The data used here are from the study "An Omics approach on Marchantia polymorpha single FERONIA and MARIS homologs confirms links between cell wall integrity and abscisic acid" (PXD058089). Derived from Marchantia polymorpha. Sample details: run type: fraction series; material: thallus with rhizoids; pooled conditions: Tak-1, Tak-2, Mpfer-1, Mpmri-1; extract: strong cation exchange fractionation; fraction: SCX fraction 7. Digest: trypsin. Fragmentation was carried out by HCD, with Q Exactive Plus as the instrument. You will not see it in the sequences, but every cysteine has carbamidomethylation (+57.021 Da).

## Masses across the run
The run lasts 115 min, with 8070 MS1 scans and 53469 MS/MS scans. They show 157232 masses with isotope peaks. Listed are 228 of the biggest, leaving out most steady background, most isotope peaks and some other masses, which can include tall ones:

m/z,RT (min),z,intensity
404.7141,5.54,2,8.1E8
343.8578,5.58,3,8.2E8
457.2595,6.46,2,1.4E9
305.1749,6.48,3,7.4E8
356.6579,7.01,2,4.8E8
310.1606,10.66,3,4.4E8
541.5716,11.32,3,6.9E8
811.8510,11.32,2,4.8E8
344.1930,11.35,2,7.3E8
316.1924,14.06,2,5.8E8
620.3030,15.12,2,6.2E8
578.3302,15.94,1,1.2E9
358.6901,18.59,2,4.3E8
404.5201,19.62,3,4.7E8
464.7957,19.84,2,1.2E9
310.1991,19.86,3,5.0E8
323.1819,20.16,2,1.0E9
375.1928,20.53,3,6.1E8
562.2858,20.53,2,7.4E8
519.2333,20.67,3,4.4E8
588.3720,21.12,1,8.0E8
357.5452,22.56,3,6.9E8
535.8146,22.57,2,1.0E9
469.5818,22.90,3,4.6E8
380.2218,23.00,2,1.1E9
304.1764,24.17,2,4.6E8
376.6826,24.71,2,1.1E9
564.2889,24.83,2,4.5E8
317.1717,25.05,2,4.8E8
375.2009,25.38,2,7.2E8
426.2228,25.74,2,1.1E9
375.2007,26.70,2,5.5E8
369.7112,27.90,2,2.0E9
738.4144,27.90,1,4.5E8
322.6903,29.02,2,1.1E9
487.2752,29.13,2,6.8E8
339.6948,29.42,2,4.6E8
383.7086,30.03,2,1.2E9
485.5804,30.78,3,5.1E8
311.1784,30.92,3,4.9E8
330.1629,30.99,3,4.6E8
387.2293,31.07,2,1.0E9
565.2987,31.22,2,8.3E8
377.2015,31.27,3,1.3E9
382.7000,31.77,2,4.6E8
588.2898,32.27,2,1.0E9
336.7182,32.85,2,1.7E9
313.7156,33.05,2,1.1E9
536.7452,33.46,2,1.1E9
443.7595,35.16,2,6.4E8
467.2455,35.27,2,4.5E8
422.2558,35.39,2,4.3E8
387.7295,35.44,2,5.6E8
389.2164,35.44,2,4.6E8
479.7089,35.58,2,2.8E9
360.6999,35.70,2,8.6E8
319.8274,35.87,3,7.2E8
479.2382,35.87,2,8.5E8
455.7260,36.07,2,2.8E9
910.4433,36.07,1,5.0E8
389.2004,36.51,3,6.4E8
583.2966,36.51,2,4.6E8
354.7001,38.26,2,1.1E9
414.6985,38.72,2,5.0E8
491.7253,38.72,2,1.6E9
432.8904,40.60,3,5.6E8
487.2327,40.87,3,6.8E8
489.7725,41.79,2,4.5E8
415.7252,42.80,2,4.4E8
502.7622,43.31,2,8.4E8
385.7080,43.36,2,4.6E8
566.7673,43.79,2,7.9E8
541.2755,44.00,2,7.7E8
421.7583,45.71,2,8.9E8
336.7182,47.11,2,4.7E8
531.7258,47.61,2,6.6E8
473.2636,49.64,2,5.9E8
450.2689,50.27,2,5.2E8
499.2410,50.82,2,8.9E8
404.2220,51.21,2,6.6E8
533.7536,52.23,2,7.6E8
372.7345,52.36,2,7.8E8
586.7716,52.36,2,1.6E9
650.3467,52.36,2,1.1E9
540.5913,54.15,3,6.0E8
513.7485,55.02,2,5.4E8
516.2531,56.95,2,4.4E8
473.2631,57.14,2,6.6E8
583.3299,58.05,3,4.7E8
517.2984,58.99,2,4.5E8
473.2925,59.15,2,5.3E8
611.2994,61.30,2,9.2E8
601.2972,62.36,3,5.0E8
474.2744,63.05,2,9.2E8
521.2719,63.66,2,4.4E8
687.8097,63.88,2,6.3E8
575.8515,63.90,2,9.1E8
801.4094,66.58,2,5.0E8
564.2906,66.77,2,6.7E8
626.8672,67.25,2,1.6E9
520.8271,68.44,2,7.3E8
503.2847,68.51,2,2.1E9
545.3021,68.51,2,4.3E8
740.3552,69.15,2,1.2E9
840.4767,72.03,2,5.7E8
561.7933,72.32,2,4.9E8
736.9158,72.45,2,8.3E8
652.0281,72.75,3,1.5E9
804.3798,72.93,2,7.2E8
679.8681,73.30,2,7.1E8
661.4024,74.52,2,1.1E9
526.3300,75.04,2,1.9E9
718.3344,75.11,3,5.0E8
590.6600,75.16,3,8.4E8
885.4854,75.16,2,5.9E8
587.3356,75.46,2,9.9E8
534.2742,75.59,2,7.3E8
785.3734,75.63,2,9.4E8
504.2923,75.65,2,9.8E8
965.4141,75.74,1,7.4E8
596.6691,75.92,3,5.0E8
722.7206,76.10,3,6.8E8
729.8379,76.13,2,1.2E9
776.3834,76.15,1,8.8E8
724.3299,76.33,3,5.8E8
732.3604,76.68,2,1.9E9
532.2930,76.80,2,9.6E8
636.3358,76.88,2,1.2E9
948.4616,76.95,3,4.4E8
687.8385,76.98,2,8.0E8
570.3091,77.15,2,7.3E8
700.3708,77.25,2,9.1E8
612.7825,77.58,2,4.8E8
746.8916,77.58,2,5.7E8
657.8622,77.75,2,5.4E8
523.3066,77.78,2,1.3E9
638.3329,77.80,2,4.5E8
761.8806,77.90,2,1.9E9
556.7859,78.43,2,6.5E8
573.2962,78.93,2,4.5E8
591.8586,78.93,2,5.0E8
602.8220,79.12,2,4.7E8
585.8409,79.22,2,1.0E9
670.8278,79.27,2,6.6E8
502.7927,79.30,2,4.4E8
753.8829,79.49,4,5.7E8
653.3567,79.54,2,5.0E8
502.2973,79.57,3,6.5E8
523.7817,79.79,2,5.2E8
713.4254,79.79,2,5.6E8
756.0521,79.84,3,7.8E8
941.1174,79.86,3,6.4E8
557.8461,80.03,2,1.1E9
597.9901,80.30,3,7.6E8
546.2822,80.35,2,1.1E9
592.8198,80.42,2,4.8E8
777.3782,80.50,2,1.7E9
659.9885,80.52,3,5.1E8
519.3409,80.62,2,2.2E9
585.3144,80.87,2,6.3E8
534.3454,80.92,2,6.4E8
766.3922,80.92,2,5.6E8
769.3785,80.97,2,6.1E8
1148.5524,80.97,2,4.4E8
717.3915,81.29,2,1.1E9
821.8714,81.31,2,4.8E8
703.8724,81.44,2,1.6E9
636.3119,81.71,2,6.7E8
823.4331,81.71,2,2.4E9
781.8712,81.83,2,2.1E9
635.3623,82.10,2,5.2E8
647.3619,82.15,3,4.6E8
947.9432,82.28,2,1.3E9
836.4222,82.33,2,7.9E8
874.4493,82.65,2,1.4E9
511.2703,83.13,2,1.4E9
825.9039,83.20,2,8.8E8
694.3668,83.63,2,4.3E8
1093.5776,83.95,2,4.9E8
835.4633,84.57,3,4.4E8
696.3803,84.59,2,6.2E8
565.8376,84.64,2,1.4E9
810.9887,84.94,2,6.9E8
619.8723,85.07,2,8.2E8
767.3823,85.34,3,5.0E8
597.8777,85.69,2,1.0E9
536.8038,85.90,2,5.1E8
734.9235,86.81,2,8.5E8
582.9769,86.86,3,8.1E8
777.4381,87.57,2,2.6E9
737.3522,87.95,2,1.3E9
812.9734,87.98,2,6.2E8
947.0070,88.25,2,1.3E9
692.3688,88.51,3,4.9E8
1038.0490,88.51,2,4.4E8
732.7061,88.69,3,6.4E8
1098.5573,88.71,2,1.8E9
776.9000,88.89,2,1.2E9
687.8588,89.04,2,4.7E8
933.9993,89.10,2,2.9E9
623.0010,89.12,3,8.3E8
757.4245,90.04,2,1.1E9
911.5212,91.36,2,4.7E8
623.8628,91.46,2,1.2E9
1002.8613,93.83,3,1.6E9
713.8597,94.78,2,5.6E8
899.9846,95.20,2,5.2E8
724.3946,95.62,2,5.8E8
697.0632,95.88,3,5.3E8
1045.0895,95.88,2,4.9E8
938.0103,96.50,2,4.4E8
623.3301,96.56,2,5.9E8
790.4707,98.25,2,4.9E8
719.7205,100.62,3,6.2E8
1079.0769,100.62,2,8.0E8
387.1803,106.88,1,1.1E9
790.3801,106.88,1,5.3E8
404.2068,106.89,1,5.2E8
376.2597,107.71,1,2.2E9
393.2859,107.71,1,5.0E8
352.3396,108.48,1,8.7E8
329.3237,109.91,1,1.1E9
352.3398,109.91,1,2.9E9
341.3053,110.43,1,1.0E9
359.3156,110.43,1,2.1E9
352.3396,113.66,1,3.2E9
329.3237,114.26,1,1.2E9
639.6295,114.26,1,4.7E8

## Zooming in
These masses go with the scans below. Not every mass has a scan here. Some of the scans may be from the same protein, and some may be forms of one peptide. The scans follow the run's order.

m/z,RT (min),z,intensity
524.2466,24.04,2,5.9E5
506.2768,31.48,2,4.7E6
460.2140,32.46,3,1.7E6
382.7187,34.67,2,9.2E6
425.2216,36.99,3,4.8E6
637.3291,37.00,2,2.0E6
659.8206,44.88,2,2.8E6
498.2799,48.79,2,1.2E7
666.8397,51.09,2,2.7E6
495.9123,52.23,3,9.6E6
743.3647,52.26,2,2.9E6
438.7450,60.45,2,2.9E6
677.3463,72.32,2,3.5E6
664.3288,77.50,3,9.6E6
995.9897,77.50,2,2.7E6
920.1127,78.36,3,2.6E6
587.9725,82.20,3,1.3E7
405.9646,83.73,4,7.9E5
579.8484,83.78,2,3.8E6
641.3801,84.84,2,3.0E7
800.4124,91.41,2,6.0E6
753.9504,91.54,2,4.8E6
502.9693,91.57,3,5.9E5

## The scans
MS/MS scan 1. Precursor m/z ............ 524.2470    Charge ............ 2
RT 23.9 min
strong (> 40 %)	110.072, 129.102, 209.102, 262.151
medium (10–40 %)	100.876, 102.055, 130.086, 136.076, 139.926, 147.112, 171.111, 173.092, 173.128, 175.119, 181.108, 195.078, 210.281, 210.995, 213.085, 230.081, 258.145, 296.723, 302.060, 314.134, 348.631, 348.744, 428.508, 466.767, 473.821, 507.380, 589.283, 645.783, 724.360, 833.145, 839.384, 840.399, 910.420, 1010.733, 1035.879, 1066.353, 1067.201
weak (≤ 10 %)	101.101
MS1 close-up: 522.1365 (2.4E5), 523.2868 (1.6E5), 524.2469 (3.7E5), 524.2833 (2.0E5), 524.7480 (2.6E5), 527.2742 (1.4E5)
Peptide call: HADTVFDSR
Conf.: confident, 98%
Fragment annotation: 110.072 (imm. H), 175.119 (y1), 181.108 (a2), 209.102 (b2), 262.151 (y2), 724.360 (y6), 839.384 (y7), 910.420 (y8)

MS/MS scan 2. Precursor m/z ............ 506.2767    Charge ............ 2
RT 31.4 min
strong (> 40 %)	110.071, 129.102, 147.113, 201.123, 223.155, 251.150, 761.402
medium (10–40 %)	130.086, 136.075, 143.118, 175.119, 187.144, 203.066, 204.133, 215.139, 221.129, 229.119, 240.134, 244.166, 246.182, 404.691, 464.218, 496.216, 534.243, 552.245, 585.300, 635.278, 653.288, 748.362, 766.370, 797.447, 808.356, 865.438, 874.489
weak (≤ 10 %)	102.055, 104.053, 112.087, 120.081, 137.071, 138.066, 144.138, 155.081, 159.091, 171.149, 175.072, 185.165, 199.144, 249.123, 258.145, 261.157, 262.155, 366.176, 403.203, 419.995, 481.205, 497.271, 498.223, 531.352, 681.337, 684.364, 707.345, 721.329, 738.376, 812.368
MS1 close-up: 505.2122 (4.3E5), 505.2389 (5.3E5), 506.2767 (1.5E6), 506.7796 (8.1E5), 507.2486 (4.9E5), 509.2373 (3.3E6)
Peptide call: HLDDATLVK
Conf.: confident, 99%
Fragment annotation: 110.071 (imm. H), 129.102 (y1-18), 130.086 (y1-17), 147.113 (y1), 187.144 (internal TL-28), 201.123 (internal LD-28), 215.139 (internal TL), 223.155 (a2), 229.119 (internal LD), 246.182 (y2), 251.150 (b2), 366.176 (b3), 481.205 (b4), 497.271 (prec-18^2), 531.352 (y5), 552.245 (b5), 635.278 (b6-18), 653.288 (b6), 738.376 (a7), 748.362 (b7-18), 761.402 (y7), 766.370 (b7), 865.438 (b8), 874.489 (y8)

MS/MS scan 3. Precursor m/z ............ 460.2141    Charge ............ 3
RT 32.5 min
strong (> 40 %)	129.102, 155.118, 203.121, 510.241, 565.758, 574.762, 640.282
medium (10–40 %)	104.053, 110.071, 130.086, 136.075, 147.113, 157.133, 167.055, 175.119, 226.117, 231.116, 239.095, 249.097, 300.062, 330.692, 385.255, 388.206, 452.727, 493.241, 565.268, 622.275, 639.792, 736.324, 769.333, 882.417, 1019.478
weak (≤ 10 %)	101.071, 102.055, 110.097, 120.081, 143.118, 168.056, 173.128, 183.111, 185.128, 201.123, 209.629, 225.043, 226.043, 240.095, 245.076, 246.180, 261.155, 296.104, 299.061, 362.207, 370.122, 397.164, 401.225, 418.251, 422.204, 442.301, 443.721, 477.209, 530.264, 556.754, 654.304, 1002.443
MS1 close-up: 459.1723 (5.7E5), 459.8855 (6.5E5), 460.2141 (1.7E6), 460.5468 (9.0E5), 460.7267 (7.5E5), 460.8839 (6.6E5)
Peptide call: VMEDEDLESRR
Conf.: confident, 99%
Fragment annotation: 102.055 (imm. E), 104.053 (imm. M), 175.119 (y1), 203.121 (a2), 209.629 (y3^2), 231.116 (b2), 245.076 (internal ED), 330.692 (y5^2), 388.206 (y6^2), 401.225 (y3-17), 418.251 (y3), 443.721 (y7-18^2), 452.727 (y7^2), 510.241 (y8^2), 530.264 (y4-17), 565.758 (y9-18^2), 574.762 (y9^2), 640.282 (y10^2), 1002.443 (y8-17), 1019.478 (y8)

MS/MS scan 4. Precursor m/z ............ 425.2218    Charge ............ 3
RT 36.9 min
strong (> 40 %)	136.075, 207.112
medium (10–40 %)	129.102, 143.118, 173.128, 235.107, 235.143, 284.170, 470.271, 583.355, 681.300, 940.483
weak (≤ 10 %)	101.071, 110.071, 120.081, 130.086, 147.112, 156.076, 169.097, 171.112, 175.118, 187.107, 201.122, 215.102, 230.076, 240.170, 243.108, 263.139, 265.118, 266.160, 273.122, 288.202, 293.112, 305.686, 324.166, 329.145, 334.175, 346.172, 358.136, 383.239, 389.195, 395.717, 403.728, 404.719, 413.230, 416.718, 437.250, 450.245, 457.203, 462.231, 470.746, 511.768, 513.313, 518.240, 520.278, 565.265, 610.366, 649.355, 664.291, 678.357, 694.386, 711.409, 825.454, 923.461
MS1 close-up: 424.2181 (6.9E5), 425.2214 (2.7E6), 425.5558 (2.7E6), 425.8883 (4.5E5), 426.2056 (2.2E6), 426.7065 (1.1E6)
Peptide call: AYVDNQLSVHK
Conf.: confident, 99%
Fragment annotation: 101.071 (imm. Q), 110.071 (imm. H), 129.102 (y1-18), 130.086 (y1-17), 136.075 (imm. Y), 147.112 (y1), 169.097 (internal SV-18), 173.128 (internal LS-28), 187.107 (internal SV), 201.122 (internal LS), 207.112 (a2), 215.102 (internal VD), 230.076 (internal DN), 235.107 (b2), 235.143 (internal YV-28), 243.108 (internal NQ), 263.139 (internal YV), 266.160 (y2-18), 284.170 (y2), 324.166 (internal SVH), 329.145 (internal VDN), 334.175 (b3), 358.136 (internal DNQ), 383.239 (y3), 404.719 (y7-17^2), 413.230 (y7^2), 437.250 (internal LSVH), 457.203 (internal VDNQ), 462.231 (y8-17^2), 470.271 (y4), 470.746 (y8^2), 511.768 (y9-17^2), 520.278 (y9^2), 583.355 (y5), 694.386 (y6-17), 711.409 (y6), 825.454 (y7), 923.461 (y8-17), 940.483 (y8)

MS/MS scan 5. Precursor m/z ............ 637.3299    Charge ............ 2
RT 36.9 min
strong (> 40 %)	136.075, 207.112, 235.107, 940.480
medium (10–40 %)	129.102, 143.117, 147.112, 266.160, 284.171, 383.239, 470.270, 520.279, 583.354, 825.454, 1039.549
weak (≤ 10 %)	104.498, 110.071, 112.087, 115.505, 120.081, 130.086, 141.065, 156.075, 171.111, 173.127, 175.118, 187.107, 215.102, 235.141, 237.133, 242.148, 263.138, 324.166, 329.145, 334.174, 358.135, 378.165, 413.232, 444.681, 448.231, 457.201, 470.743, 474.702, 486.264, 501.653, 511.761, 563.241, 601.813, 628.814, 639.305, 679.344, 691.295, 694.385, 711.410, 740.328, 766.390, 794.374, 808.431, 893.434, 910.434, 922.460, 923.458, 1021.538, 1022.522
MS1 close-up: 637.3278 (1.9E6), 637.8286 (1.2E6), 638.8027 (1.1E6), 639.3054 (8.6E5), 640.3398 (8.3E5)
Same neutral mass as scan 4, in a different charge state and at about the same time. Recurring here: that scan's y4, y5, y6, y7, y7^2, y8, y8^2 and y9^2.
Peptide call: AYVDNQLSVHK
Conf.: confident, 99%
Fragment annotation: 110.071 (imm. H), 129.102 (y1-18), 130.086 (y1-17), 136.075 (imm. Y), 147.112 (y1), 187.107 (internal SV), 207.112 (a2), 215.102 (internal VD), 235.107 (b2), 235.141 (internal YV-28), 237.133 (internal VH), 242.148 (internal QL), 263.138 (internal YV), 266.160 (y2-18), 284.171 (y2), 324.166 (internal SVH), 329.145 (internal VDN), 334.174 (b3), 358.135 (internal DNQ), 378.165 (internal YVD), 383.239 (y3), 413.232 (y7^2), 457.201 (internal VDNQ), 470.270 (y4), 470.743 (y8^2), 511.761 (y9-17^2), 520.279 (y9^2), 563.241 (b5), 583.354 (y5), 601.813 (y10^2), 628.814 (prec-17^2), 691.295 (b6), 694.385 (y6-17), 711.410 (y6), 808.431 (y7-17), 825.454 (y7), 923.458 (y8-17), 940.480 (y8), 1021.538 (y9-18), 1022.522 (y9-17), 1039.549 (y9)

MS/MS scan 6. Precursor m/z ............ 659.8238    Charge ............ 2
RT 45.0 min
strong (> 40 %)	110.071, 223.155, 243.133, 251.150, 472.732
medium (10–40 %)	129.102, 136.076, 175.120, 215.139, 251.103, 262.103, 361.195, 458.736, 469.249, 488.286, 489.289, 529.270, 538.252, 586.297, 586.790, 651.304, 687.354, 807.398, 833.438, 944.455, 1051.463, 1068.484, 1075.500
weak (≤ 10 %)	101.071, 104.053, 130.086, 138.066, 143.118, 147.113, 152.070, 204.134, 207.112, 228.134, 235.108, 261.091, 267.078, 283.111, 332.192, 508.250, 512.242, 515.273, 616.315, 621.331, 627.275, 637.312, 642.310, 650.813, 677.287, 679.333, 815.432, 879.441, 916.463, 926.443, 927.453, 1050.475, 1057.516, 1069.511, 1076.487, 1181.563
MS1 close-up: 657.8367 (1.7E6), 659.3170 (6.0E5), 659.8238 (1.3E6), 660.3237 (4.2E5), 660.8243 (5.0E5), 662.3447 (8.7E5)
Peptide call: HLQELADHINE
Conf.: confident, 99%
Fragment annotation: 101.071 (imm. Q), 110.071 (imm. H), 215.139 (internal EL-28), 223.155 (a2), 228.134 (internal IN), 243.133 (internal EL), 251.150 (b2), 262.103 (y2), 361.195 (b3-18), 472.732 (b8^2), 508.250 (b4), 512.242 (y4), 529.270 (b9^2), 586.297 (b10^2), 621.331 (b5), 627.275 (y5), 650.813 (prec-18^2), 651.304 (prec-17^2), 807.398 (b7), 916.463 (a8), 926.443 (b8-18), 927.453 (b8-18 isotope), 944.455 (b8), 1050.475 (y9-18), 1051.463 (y9-17), 1068.484 (y9), 1181.563 (y10)

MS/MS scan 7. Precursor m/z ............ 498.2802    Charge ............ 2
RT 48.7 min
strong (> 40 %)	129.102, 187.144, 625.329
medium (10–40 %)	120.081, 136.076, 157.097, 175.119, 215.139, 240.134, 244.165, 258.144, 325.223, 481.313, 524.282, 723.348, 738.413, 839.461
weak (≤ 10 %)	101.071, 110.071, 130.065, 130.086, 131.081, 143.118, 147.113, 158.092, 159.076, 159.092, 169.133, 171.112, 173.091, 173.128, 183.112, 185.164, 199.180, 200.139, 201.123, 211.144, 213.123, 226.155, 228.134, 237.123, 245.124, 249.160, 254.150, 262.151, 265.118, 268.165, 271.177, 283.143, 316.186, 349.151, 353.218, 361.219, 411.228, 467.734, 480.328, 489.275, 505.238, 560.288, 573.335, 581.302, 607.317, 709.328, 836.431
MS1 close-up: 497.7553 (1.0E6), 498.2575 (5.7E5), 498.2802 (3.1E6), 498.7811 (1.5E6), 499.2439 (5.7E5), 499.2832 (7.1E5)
Peptide call: GVTITYVSR
Conf.: confident, 99%
Fragment annotation: 129.102 (a2), 136.076 (imm. Y), 157.097 (b2), 158.092 (y1-17), 173.128 (internal VT-28), 175.119 (y1), 183.112 (internal VT-18), 187.144 (internal TI-28), 201.123 (internal VT), 215.139 (internal TI), 237.123 (internal TY-28), 240.134 (b3-18), 245.124 (y2-17), 258.144 (b3), 262.151 (y2), 265.118 (internal TY), 316.186 (internal TIT), 353.218 (b4-18), 361.219 (y3), 411.228 (y7-18^2), 489.275 (prec-18^2), 524.282 (y4), 607.317 (y5-18), 625.329 (y5), 738.413 (y6), 839.461 (y7)

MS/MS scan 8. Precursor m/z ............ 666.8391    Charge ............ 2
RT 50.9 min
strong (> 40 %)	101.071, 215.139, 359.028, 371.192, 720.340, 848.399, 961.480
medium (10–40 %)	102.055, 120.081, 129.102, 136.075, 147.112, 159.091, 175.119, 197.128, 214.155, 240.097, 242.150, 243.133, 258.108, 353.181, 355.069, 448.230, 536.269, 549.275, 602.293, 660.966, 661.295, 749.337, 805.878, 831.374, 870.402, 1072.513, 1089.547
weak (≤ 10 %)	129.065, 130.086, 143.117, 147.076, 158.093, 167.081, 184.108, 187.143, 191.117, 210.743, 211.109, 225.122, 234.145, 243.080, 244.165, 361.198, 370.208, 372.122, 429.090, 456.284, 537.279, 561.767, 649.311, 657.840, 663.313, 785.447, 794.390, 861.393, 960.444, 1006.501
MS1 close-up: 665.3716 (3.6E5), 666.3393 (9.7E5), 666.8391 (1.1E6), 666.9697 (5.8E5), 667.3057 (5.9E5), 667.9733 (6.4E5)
Peptide call: LEQIQGNTSWR at M+1
Conf.: confident, 99%
Fragment annotation: 101.071 (imm. Q), 102.055 (imm. E), 158.093 (y1-17), 159.091 (imm. W), 175.119 (y1), 214.155 (internal QI-28), 215.139 (a2), 225.122 (b2-18), 240.097 (internal EQ-18), 242.150 (internal QI), 243.133 (b2), 258.108 (internal EQ), 353.181 (b3-18), 361.198 (y2), 370.208 (internal QIQ), 371.192 (b3), 448.230 (y3), 536.269 (y9-18^2), 549.275 (y4), 663.313 (y5), 720.340 (y6), 831.374 (y7-17), 848.399 (y7), 961.480 (y8), 1072.513 (y9-17), 1089.547 (y9)

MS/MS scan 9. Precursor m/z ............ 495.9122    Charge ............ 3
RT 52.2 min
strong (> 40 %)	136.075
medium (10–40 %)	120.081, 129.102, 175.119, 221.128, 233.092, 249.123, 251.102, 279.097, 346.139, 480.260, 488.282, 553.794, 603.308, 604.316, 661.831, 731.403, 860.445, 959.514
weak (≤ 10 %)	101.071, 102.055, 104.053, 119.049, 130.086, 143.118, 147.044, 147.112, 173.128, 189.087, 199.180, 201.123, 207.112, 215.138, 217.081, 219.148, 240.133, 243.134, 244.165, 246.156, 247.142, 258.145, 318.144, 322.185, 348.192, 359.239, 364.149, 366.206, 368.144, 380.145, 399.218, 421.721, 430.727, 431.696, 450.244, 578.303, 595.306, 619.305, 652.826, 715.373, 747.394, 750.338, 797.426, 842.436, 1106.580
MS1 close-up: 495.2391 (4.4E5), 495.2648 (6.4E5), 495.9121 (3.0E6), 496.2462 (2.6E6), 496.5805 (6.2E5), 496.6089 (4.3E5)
Peptide call: YDTFVEKDEIAR
Conf.: confident, 99%
Fragment annotation: 102.055 (imm. E), 120.081 (imm. F), 136.075 (imm. Y), 175.119 (y1), 189.087 (internal DT-28), 215.138 (internal EI-28), 217.081 (internal DT), 219.148 (internal FV-28), 221.128 (internal TF-28), 240.133 (internal EK-18), 243.134 (internal EI), 246.156 (y2), 247.142 (internal FV), 249.123 (internal TF), 251.102 (a2), 258.145 (internal EK), 279.097 (b2), 346.139 (internal DTF-18), 348.192 (internal TFV), 359.239 (y3), 364.149 (internal DTF), 366.206 (y6^2), 380.145 (b3), 421.721 (y7-18^2), 430.727 (y7^2), 480.260 (y8^2), 488.282 (y4), 553.794 (y9^2), 603.308 (y5), 604.316 (y10^2), 652.826 (y11-18^2), 661.831 (y11^2), 731.403 (y6), 842.436 (y7-18), 860.445 (y7), 959.514 (y8), 1106.580 (y9)

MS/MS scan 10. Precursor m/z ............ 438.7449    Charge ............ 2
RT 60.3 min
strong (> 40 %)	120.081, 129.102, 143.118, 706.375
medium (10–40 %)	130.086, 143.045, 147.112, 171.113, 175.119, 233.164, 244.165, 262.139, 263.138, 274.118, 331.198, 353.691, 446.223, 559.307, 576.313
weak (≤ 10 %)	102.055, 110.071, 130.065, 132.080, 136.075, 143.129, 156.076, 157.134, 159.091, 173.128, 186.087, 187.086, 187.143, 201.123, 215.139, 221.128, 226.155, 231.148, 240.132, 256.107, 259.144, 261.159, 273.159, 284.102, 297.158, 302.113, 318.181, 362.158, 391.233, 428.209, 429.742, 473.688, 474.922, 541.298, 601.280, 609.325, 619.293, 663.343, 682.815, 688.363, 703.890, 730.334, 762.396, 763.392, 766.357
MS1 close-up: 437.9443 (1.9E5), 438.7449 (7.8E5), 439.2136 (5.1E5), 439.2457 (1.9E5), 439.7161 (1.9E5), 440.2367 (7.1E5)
Peptide call: GLFLDSPK
Conf.: confident, 99%
Fragment annotation: 120.081 (imm. F), 129.102 (y1-18), 130.086 (y1-17), 143.118 (a2), 147.112 (y1), 171.113 (b2), 226.155 (y2-18), 233.164 (internal LF-28), 244.165 (y2), 261.159 (internal LF), 318.181 (b3), 331.198 (y3), 353.691 (y6^2), 428.209 (y4-18), 429.742 (prec-18^2), 446.223 (y4), 541.298 (y5-18), 559.307 (y5), 688.363 (y6-18), 706.375 (y6)

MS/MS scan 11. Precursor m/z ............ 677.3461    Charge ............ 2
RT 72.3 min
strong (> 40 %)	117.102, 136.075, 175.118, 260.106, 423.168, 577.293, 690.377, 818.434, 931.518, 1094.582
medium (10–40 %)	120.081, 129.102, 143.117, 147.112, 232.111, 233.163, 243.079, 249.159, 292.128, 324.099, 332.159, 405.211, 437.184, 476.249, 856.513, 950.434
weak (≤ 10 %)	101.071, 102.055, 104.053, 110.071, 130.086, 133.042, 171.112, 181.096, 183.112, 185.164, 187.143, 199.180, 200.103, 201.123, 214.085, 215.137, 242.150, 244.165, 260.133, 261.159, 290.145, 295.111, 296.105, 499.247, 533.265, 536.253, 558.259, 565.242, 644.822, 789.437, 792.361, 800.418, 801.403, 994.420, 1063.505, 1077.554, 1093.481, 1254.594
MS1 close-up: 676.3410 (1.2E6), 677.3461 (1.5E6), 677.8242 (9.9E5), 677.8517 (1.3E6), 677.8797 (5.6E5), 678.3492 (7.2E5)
Peptide call: VCYLQITSVDR
Conf.: confident, 99%
Fragment annotation: 101.071 (imm. Q), 133.042 (imm. C(cam)), 136.075 (imm. Y), 175.118 (y1), 187.143 (internal IT-28), 215.137 (internal IT), 232.111 (a2), 242.150 (internal LQ), 260.106 (b2), 290.145 (y2), 296.105 (internal CY-28), 324.099 (internal CY), 405.211 (internal YLQ), 423.168 (b3), 437.184 (internal CYL), 476.249 (y4), 536.253 (b4), 565.242 (internal CYLQ), 577.293 (y5), 690.377 (y6), 800.418 (y7-18), 801.403 (y7-17), 818.434 (y7), 931.518 (y8), 1077.554 (y9-17), 1094.582 (y9)

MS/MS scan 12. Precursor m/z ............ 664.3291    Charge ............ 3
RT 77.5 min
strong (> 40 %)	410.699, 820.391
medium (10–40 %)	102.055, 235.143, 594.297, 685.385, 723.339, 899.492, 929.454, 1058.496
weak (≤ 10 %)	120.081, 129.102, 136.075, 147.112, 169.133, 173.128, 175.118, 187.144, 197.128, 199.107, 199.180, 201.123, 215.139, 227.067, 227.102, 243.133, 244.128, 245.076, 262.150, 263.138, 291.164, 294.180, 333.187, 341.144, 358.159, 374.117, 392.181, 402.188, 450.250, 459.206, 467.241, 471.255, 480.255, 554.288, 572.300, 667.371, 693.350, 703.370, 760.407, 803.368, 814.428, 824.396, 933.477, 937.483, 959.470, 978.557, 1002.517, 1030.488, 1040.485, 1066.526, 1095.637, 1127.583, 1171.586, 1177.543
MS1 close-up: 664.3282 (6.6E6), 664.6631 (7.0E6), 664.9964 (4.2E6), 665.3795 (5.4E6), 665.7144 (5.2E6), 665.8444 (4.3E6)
Peptide call: KDGAVTLEDELPENFASR
Conf.: confident, 99%
Fragment annotation: 102.055 (imm. E), 120.081 (imm. F), 173.128 (internal VT-28), 175.118 (y1), 187.144 (internal TL-28), 197.128 (internal TL-18), 201.123 (internal VT), 215.139 (internal TL), 227.067 (internal ED-18), 227.102 (b2-17), 243.133 (internal LE), 244.128 (b2), 245.076 (internal ED), 262.150 (y2), 333.187 (y3), 341.144 (internal PEN), 358.159 (internal LED), 374.117 (internal EDE), 402.188 (y7-17^2), 410.699 (y7^2), 459.206 (internal TLED), 467.241 (y8^2), 471.255 (b5), 480.255 (y4), 554.288 (b6-18), 572.300 (b6), 594.297 (y5), 667.371 (b7-18), 685.385 (b7), 723.339 (y6), 803.368 (y7-17), 814.428 (b8), 820.391 (y7), 929.454 (b9), 933.477 (y8), 1040.485 (b10-18), 1058.496 (b10), 1171.586 (b11), 1177.543 (y10)
Further peaks fit a co-eluting peptide: VYEIMAM(ox)ALSGK/2 at m/z 664.83, with 147.112 (y1), 263.138 (b2), 291.164 (y3), 392.181 (b3), 824.396 (y8), 937.483 (y9), 1066.526 (y10)

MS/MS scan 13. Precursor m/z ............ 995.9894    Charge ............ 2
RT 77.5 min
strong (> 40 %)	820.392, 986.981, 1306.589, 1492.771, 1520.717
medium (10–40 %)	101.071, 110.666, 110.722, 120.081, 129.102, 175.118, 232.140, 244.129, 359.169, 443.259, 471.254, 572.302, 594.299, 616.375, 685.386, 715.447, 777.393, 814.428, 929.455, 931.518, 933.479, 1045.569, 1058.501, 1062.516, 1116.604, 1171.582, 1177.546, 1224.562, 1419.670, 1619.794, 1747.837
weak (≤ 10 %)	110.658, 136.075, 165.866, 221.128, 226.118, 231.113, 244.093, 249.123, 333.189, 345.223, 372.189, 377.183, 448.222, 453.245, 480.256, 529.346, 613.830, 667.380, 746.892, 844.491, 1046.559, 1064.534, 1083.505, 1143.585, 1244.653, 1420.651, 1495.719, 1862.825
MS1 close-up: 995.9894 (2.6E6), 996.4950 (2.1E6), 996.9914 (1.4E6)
The same neutral mass as scan 12, in a different charge state and at about the same time. The peaks in common include scan 12's b11, y1, y3, y4, y5, y7, y8 and y10.
Peptide call: KDGAVTLEDELPENFASR
Conf.: confident, 99%
Fragment annotation: 120.081 (imm. F), 175.118 (y1), 226.118 (b2-18), 244.093 (internal EN), 244.129 (b2), 333.189 (y3), 372.189 (b4), 443.259 (a5), 453.245 (b5-18), 471.254 (b5), 480.256 (y4), 572.302 (b6), 594.299 (y5), 667.380 (b7-18), 685.386 (b7), 814.428 (b8), 820.392 (y7), 929.455 (b9), 933.479 (y8), 986.981 (prec-18^2), 1058.501 (b10), 1062.516 (y9), 1143.585 (a11), 1171.582 (b11), 1177.546 (y10), 1306.589 (y11), 1419.670 (y12), 1520.717 (y13), 1619.794 (y14), 1747.837 (y16)

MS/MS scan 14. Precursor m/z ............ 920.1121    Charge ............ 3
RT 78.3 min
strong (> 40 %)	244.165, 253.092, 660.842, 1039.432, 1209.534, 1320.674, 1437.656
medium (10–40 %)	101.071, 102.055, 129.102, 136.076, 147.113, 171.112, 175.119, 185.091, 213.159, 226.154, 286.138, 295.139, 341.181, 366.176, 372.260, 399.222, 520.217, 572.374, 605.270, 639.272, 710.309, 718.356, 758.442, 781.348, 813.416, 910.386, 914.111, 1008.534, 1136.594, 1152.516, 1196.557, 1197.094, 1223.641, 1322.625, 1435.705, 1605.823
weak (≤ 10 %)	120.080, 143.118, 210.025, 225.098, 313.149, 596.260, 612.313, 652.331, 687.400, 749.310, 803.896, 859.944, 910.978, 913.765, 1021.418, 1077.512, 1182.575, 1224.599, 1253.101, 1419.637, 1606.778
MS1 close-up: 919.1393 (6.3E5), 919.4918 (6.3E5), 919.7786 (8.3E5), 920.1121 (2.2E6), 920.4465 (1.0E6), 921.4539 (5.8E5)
Peptide call: DHLGTDAAEELGIDPSQSYADSIKPK at M+1
Conf.: confident, 99%
Fragment annotation: 101.071 (imm. Q), 102.055 (imm. E), 129.102 (y1-18), 136.076 (imm. Y), 143.118 (internal LG-28), 147.113 (y1), 171.112 (internal LG), 185.091 (internal PS), 225.098 (a2), 226.154 (y2-18), 244.165 (y2), 253.092 (b2), 286.138 (internal GID), 295.139 (internal PSQ-18), 313.149 (internal PSQ), 366.176 (b3), 372.260 (y3), 399.222 (internal LGID), 520.217 (b10^2), 572.374 (y5), 596.260 (b12-18^2), 605.270 (b12^2), 612.313 (y11^2), 639.272 (b6), 652.331 (y12-17^2), 660.842 (y12^2), 687.400 (y6), 710.309 (b7), 718.356 (y13^2), 758.442 (y7), 781.348 (b8), 859.944 (y16^2), 910.386 (b9), 913.765 (prec-18^3), 914.111 (prec-17^3), 1008.534 (y9), 1021.418 (b10-18), 1039.432 (b10), 1136.594 (y10), 1152.516 (b11), 1209.534 (b12), 1320.674 (y12), 1322.625 (b13), 1419.637 (b14-18), 1435.705 (y13), 1437.656 (b14), 1605.823 (y15)

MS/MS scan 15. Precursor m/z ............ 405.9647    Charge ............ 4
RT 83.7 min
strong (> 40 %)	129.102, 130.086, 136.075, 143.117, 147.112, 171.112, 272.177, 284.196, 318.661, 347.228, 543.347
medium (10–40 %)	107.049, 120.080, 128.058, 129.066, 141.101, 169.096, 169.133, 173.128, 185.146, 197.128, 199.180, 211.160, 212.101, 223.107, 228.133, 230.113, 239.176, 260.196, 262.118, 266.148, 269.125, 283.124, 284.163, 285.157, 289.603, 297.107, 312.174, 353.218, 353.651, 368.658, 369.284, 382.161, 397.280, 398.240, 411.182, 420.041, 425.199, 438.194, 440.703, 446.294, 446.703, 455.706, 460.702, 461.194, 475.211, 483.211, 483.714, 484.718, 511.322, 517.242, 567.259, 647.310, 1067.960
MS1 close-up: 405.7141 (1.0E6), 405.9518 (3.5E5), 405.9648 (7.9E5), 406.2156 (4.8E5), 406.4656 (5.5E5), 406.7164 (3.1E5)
Peptide call: not identified

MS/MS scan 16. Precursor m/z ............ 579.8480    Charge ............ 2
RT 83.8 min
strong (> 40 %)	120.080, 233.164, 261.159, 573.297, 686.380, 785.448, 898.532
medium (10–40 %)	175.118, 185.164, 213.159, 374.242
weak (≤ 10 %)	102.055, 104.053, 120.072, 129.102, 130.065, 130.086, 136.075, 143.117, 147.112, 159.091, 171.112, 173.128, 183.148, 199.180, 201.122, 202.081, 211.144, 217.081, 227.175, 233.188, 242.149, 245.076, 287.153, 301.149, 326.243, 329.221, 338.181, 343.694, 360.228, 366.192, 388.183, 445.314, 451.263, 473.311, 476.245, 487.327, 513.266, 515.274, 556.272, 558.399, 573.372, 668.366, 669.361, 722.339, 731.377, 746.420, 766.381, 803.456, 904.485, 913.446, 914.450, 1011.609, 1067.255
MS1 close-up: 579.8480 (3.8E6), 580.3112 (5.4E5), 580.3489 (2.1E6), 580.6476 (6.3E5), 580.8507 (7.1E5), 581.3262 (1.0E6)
Peptide call: FLLVLPATER
Conf.: confident, 99%
Fragment annotation: 102.055 (imm. E), 120.080 (imm. F), 175.118 (y1), 183.148 (internal LP-28), 185.164 (internal LV-28), 199.180 (internal LL-28), 211.144 (internal LP), 213.159 (internal LV), 227.175 (internal LL), 233.164 (a2), 261.159 (b2), 287.153 (y5^2), 326.243 (internal LLV), 343.694 (y6^2), 374.242 (b3), 388.183 (y3-17), 445.314 (a4), 473.311 (b4), 476.245 (y4), 556.272 (y5-17), 573.297 (y5), 668.366 (y6-18), 686.380 (y6), 785.448 (y7), 898.532 (y8), 1011.609 (y9)

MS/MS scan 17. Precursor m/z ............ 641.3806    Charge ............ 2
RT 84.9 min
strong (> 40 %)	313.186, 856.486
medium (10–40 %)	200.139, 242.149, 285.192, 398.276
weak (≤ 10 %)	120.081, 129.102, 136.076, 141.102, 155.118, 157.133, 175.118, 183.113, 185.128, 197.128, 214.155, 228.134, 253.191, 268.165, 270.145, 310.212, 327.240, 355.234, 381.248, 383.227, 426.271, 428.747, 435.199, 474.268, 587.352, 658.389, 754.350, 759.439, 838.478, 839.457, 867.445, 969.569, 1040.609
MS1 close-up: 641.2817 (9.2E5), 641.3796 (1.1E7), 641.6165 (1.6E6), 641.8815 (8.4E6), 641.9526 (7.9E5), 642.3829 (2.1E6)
Peptide call: AGLAIPTAILADR
Conf.: confident, 99%
Fragment annotation: 157.133 (internal LA-28), 175.118 (y1), 185.128 (internal LA), 214.155 (a3), 242.149 (b3), 270.145 (internal PTA), 285.192 (a4), 313.186 (b4), 355.234 (internal GLAI), 383.227 (internal AIPT), 398.276 (a5), 426.271 (b5), 428.747 (y8^2), 474.268 (y4), 587.352 (y5), 658.389 (y6), 759.439 (y7), 838.478 (y8-18), 839.457 (y8-17), 856.486 (y8), 969.569 (y9), 1040.609 (y10)

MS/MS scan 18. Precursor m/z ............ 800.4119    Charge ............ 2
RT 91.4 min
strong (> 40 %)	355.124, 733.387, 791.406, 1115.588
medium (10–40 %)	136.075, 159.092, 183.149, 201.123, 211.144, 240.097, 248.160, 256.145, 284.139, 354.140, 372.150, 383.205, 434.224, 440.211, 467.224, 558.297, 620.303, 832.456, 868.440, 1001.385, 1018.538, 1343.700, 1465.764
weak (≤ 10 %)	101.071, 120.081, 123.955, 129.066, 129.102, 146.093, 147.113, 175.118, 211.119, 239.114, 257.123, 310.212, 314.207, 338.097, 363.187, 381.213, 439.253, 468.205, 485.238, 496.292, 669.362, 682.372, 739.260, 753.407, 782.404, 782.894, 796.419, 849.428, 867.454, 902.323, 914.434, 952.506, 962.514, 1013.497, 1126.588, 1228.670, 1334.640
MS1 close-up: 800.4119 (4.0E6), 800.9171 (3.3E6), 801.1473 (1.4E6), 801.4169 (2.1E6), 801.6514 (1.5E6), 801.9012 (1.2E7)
Peptide call: QQDLPWVLWADTK
Conf.: confident, 99%
Fragment annotation: 101.071 (a1), 129.102 (y1-18), 147.113 (y1), 159.092 (imm. W), 183.149 (internal LP-28), 211.144 (internal LP), 239.114 (b2-18), 240.097 (b2-17), 248.160 (y2), 256.145 (internal PW-28), 257.123 (b2), 284.139 (internal PW), 354.140 (b3-18), 355.124 (b3-17), 363.187 (y3), 372.150 (b3), 383.205 (internal PWV), 434.224 (y4), 467.224 (b4-18), 468.205 (b4-17), 485.238 (b4), 496.292 (internal LPWV), 558.297 (y9^2), 620.303 (y5), 682.372 (internal PWVLW), 733.387 (y6), 753.407 (internal PWVLWA), 791.406 (prec-18^2), 832.456 (y7), 849.428 (b7-18), 962.514 (b8-18), 1018.538 (y8), 1115.588 (y9), 1228.670 (y10), 1334.640 (b11-18), 1343.700 (y11)

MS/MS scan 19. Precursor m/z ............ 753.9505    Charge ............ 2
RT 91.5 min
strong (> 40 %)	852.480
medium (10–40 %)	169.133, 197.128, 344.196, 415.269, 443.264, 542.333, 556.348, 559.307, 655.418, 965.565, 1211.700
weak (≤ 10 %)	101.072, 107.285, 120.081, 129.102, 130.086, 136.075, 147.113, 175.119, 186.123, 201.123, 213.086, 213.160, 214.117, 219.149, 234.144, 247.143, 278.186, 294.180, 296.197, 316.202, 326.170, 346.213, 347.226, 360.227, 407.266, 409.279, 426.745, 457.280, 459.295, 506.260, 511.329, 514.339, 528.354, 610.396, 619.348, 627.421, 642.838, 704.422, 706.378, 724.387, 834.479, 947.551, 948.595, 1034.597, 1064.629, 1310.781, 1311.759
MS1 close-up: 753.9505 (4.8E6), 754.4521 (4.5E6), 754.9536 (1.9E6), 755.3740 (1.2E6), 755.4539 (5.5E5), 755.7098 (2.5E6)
Peptide call: VPVFVLPPVPDISK
Conf.: confident, 99%
Fragment annotation: 120.081 (imm. F), 129.102 (y1-18), 130.086 (y1-17), 147.113 (y1), 169.133 (a2), 197.128 (b2), 201.123 (internal IS), 213.086 (internal PD), 213.160 (internal VL), 219.149 (internal VF-28), 234.144 (y2), 247.143 (internal VF), 278.186 (b3-18), 294.180 (internal PPV), 296.197 (b3), 326.170 (internal PDI), 344.196 (internal PVF), 346.213 (internal VFV), 347.226 (y3), 360.227 (internal FVL), 407.266 (internal VLPP), 415.269 (a4), 426.745 (y8^2), 443.264 (b4), 457.280 (internal FVLP), 459.295 (internal VFVL), 506.260 (internal PPVPD), 514.339 (a5), 542.333 (b5), 556.348 (internal PVFVL), 559.307 (y5), 619.348 (internal PPVPDI), 627.421 (a6), 655.418 (b6), 704.422 (y13^2), 852.480 (y8), 947.551 (y9-18), 948.595 (b9), 965.565 (y9), 1064.629 (y10), 1211.700 (y11), 1310.781 (y12)

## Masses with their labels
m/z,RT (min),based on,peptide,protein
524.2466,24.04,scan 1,HADTVFDSR,Dethiobiotin synthase (A0A176VCL0)
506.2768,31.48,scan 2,HLDDATLVK,C2 DOCK-type domain-containing protein (A0A176W0N7)
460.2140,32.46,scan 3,VMEDEDLESRR,C2 DOCK-type domain-containing protein (A0A176W0N7)
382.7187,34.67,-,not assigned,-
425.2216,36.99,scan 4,AYVDNQLSVHK,Dethiobiotin synthase (A0A176VCL0)
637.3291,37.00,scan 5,AYVDNQLSVHK,Dethiobiotin synthase (A0A176VCL0)
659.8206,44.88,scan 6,HLQELADHINE,Glycosyltransferase (A0A176WIL1)
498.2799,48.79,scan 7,GVTITYVSR,Glycosyltransferase (A0A176WIL1)
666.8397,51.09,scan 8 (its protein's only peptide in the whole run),LEQIQGNTSWR at M+1,Protein kinase domain-containing protein (A0AAF6B7J5) (rests on one peptide)
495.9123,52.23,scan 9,YDTFVEKDEIAR,Glycosyltransferase (A0A176WIL1)
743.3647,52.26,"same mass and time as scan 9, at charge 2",YDTFVEKDEIAR,Glycosyltransferase (A0A176WIL1)
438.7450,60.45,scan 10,GLFLDSPK,Dethiobiotin synthase (A0A176VCL0)
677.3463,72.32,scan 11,VCYLQITSVDR,C2 DOCK-type domain-containing protein (A0A176W0N7)
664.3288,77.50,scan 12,KDGAVTLEDELPENFASR,Glycosyltransferase (A0A176WIL1)
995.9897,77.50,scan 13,KDGAVTLEDELPENFASR,Glycosyltransferase (A0A176WIL1)
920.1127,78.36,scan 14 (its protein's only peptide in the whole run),DHLGTDAAEELGIDPSQSYADSIKPK at M+1,Parafibromin (A0A176VBX5) (rests on one peptide)
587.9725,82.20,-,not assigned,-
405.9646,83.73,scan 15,not assigned,-
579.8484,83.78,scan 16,FLLVLPATER,Glycosyltransferase (A0A176WIL1)
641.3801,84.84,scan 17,AGLAIPTAILADR,Glycosyltransferase (A0A176WIL1)
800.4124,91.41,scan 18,QQDLPWVLWADTK,Glycosyltransferase (A0A176WIL1)
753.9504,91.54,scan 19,VPVFVLPPVPDISK,Dethiobiotin synthase (A0A176VCL0)
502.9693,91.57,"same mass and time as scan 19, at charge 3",VPVFVLPPVPDISK,Dethiobiotin synthase (A0A176VCL0)

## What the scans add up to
- Scans 1, 4, 5, 10 and 19: 4 peptides of Dethiobiotin synthase (AXG93_2899s1210, A0A176VCL0). These scans cover residues 377-390, 617-624, 650-658 and 677-687 of its 931 residues.
- Scans 2, 3 and 11: 3 peptides of C2 DOCK-type domain-containing protein (AXG93_4542s1580, A0A176W0N7). These scans cover residues 1237-1245 and 1856-1877 of its 2079 residues.
- Scans 6, 7, 9, 12, 13, 16, 17 and 18: 7 peptides of Glycosyltransferase (AXG93_673s1340, A0A176WIL1). These scans cover residues 54-62, 121-133, 200-212, 331-340, 345-362, 454-465 and 503-513 of its 513 residues.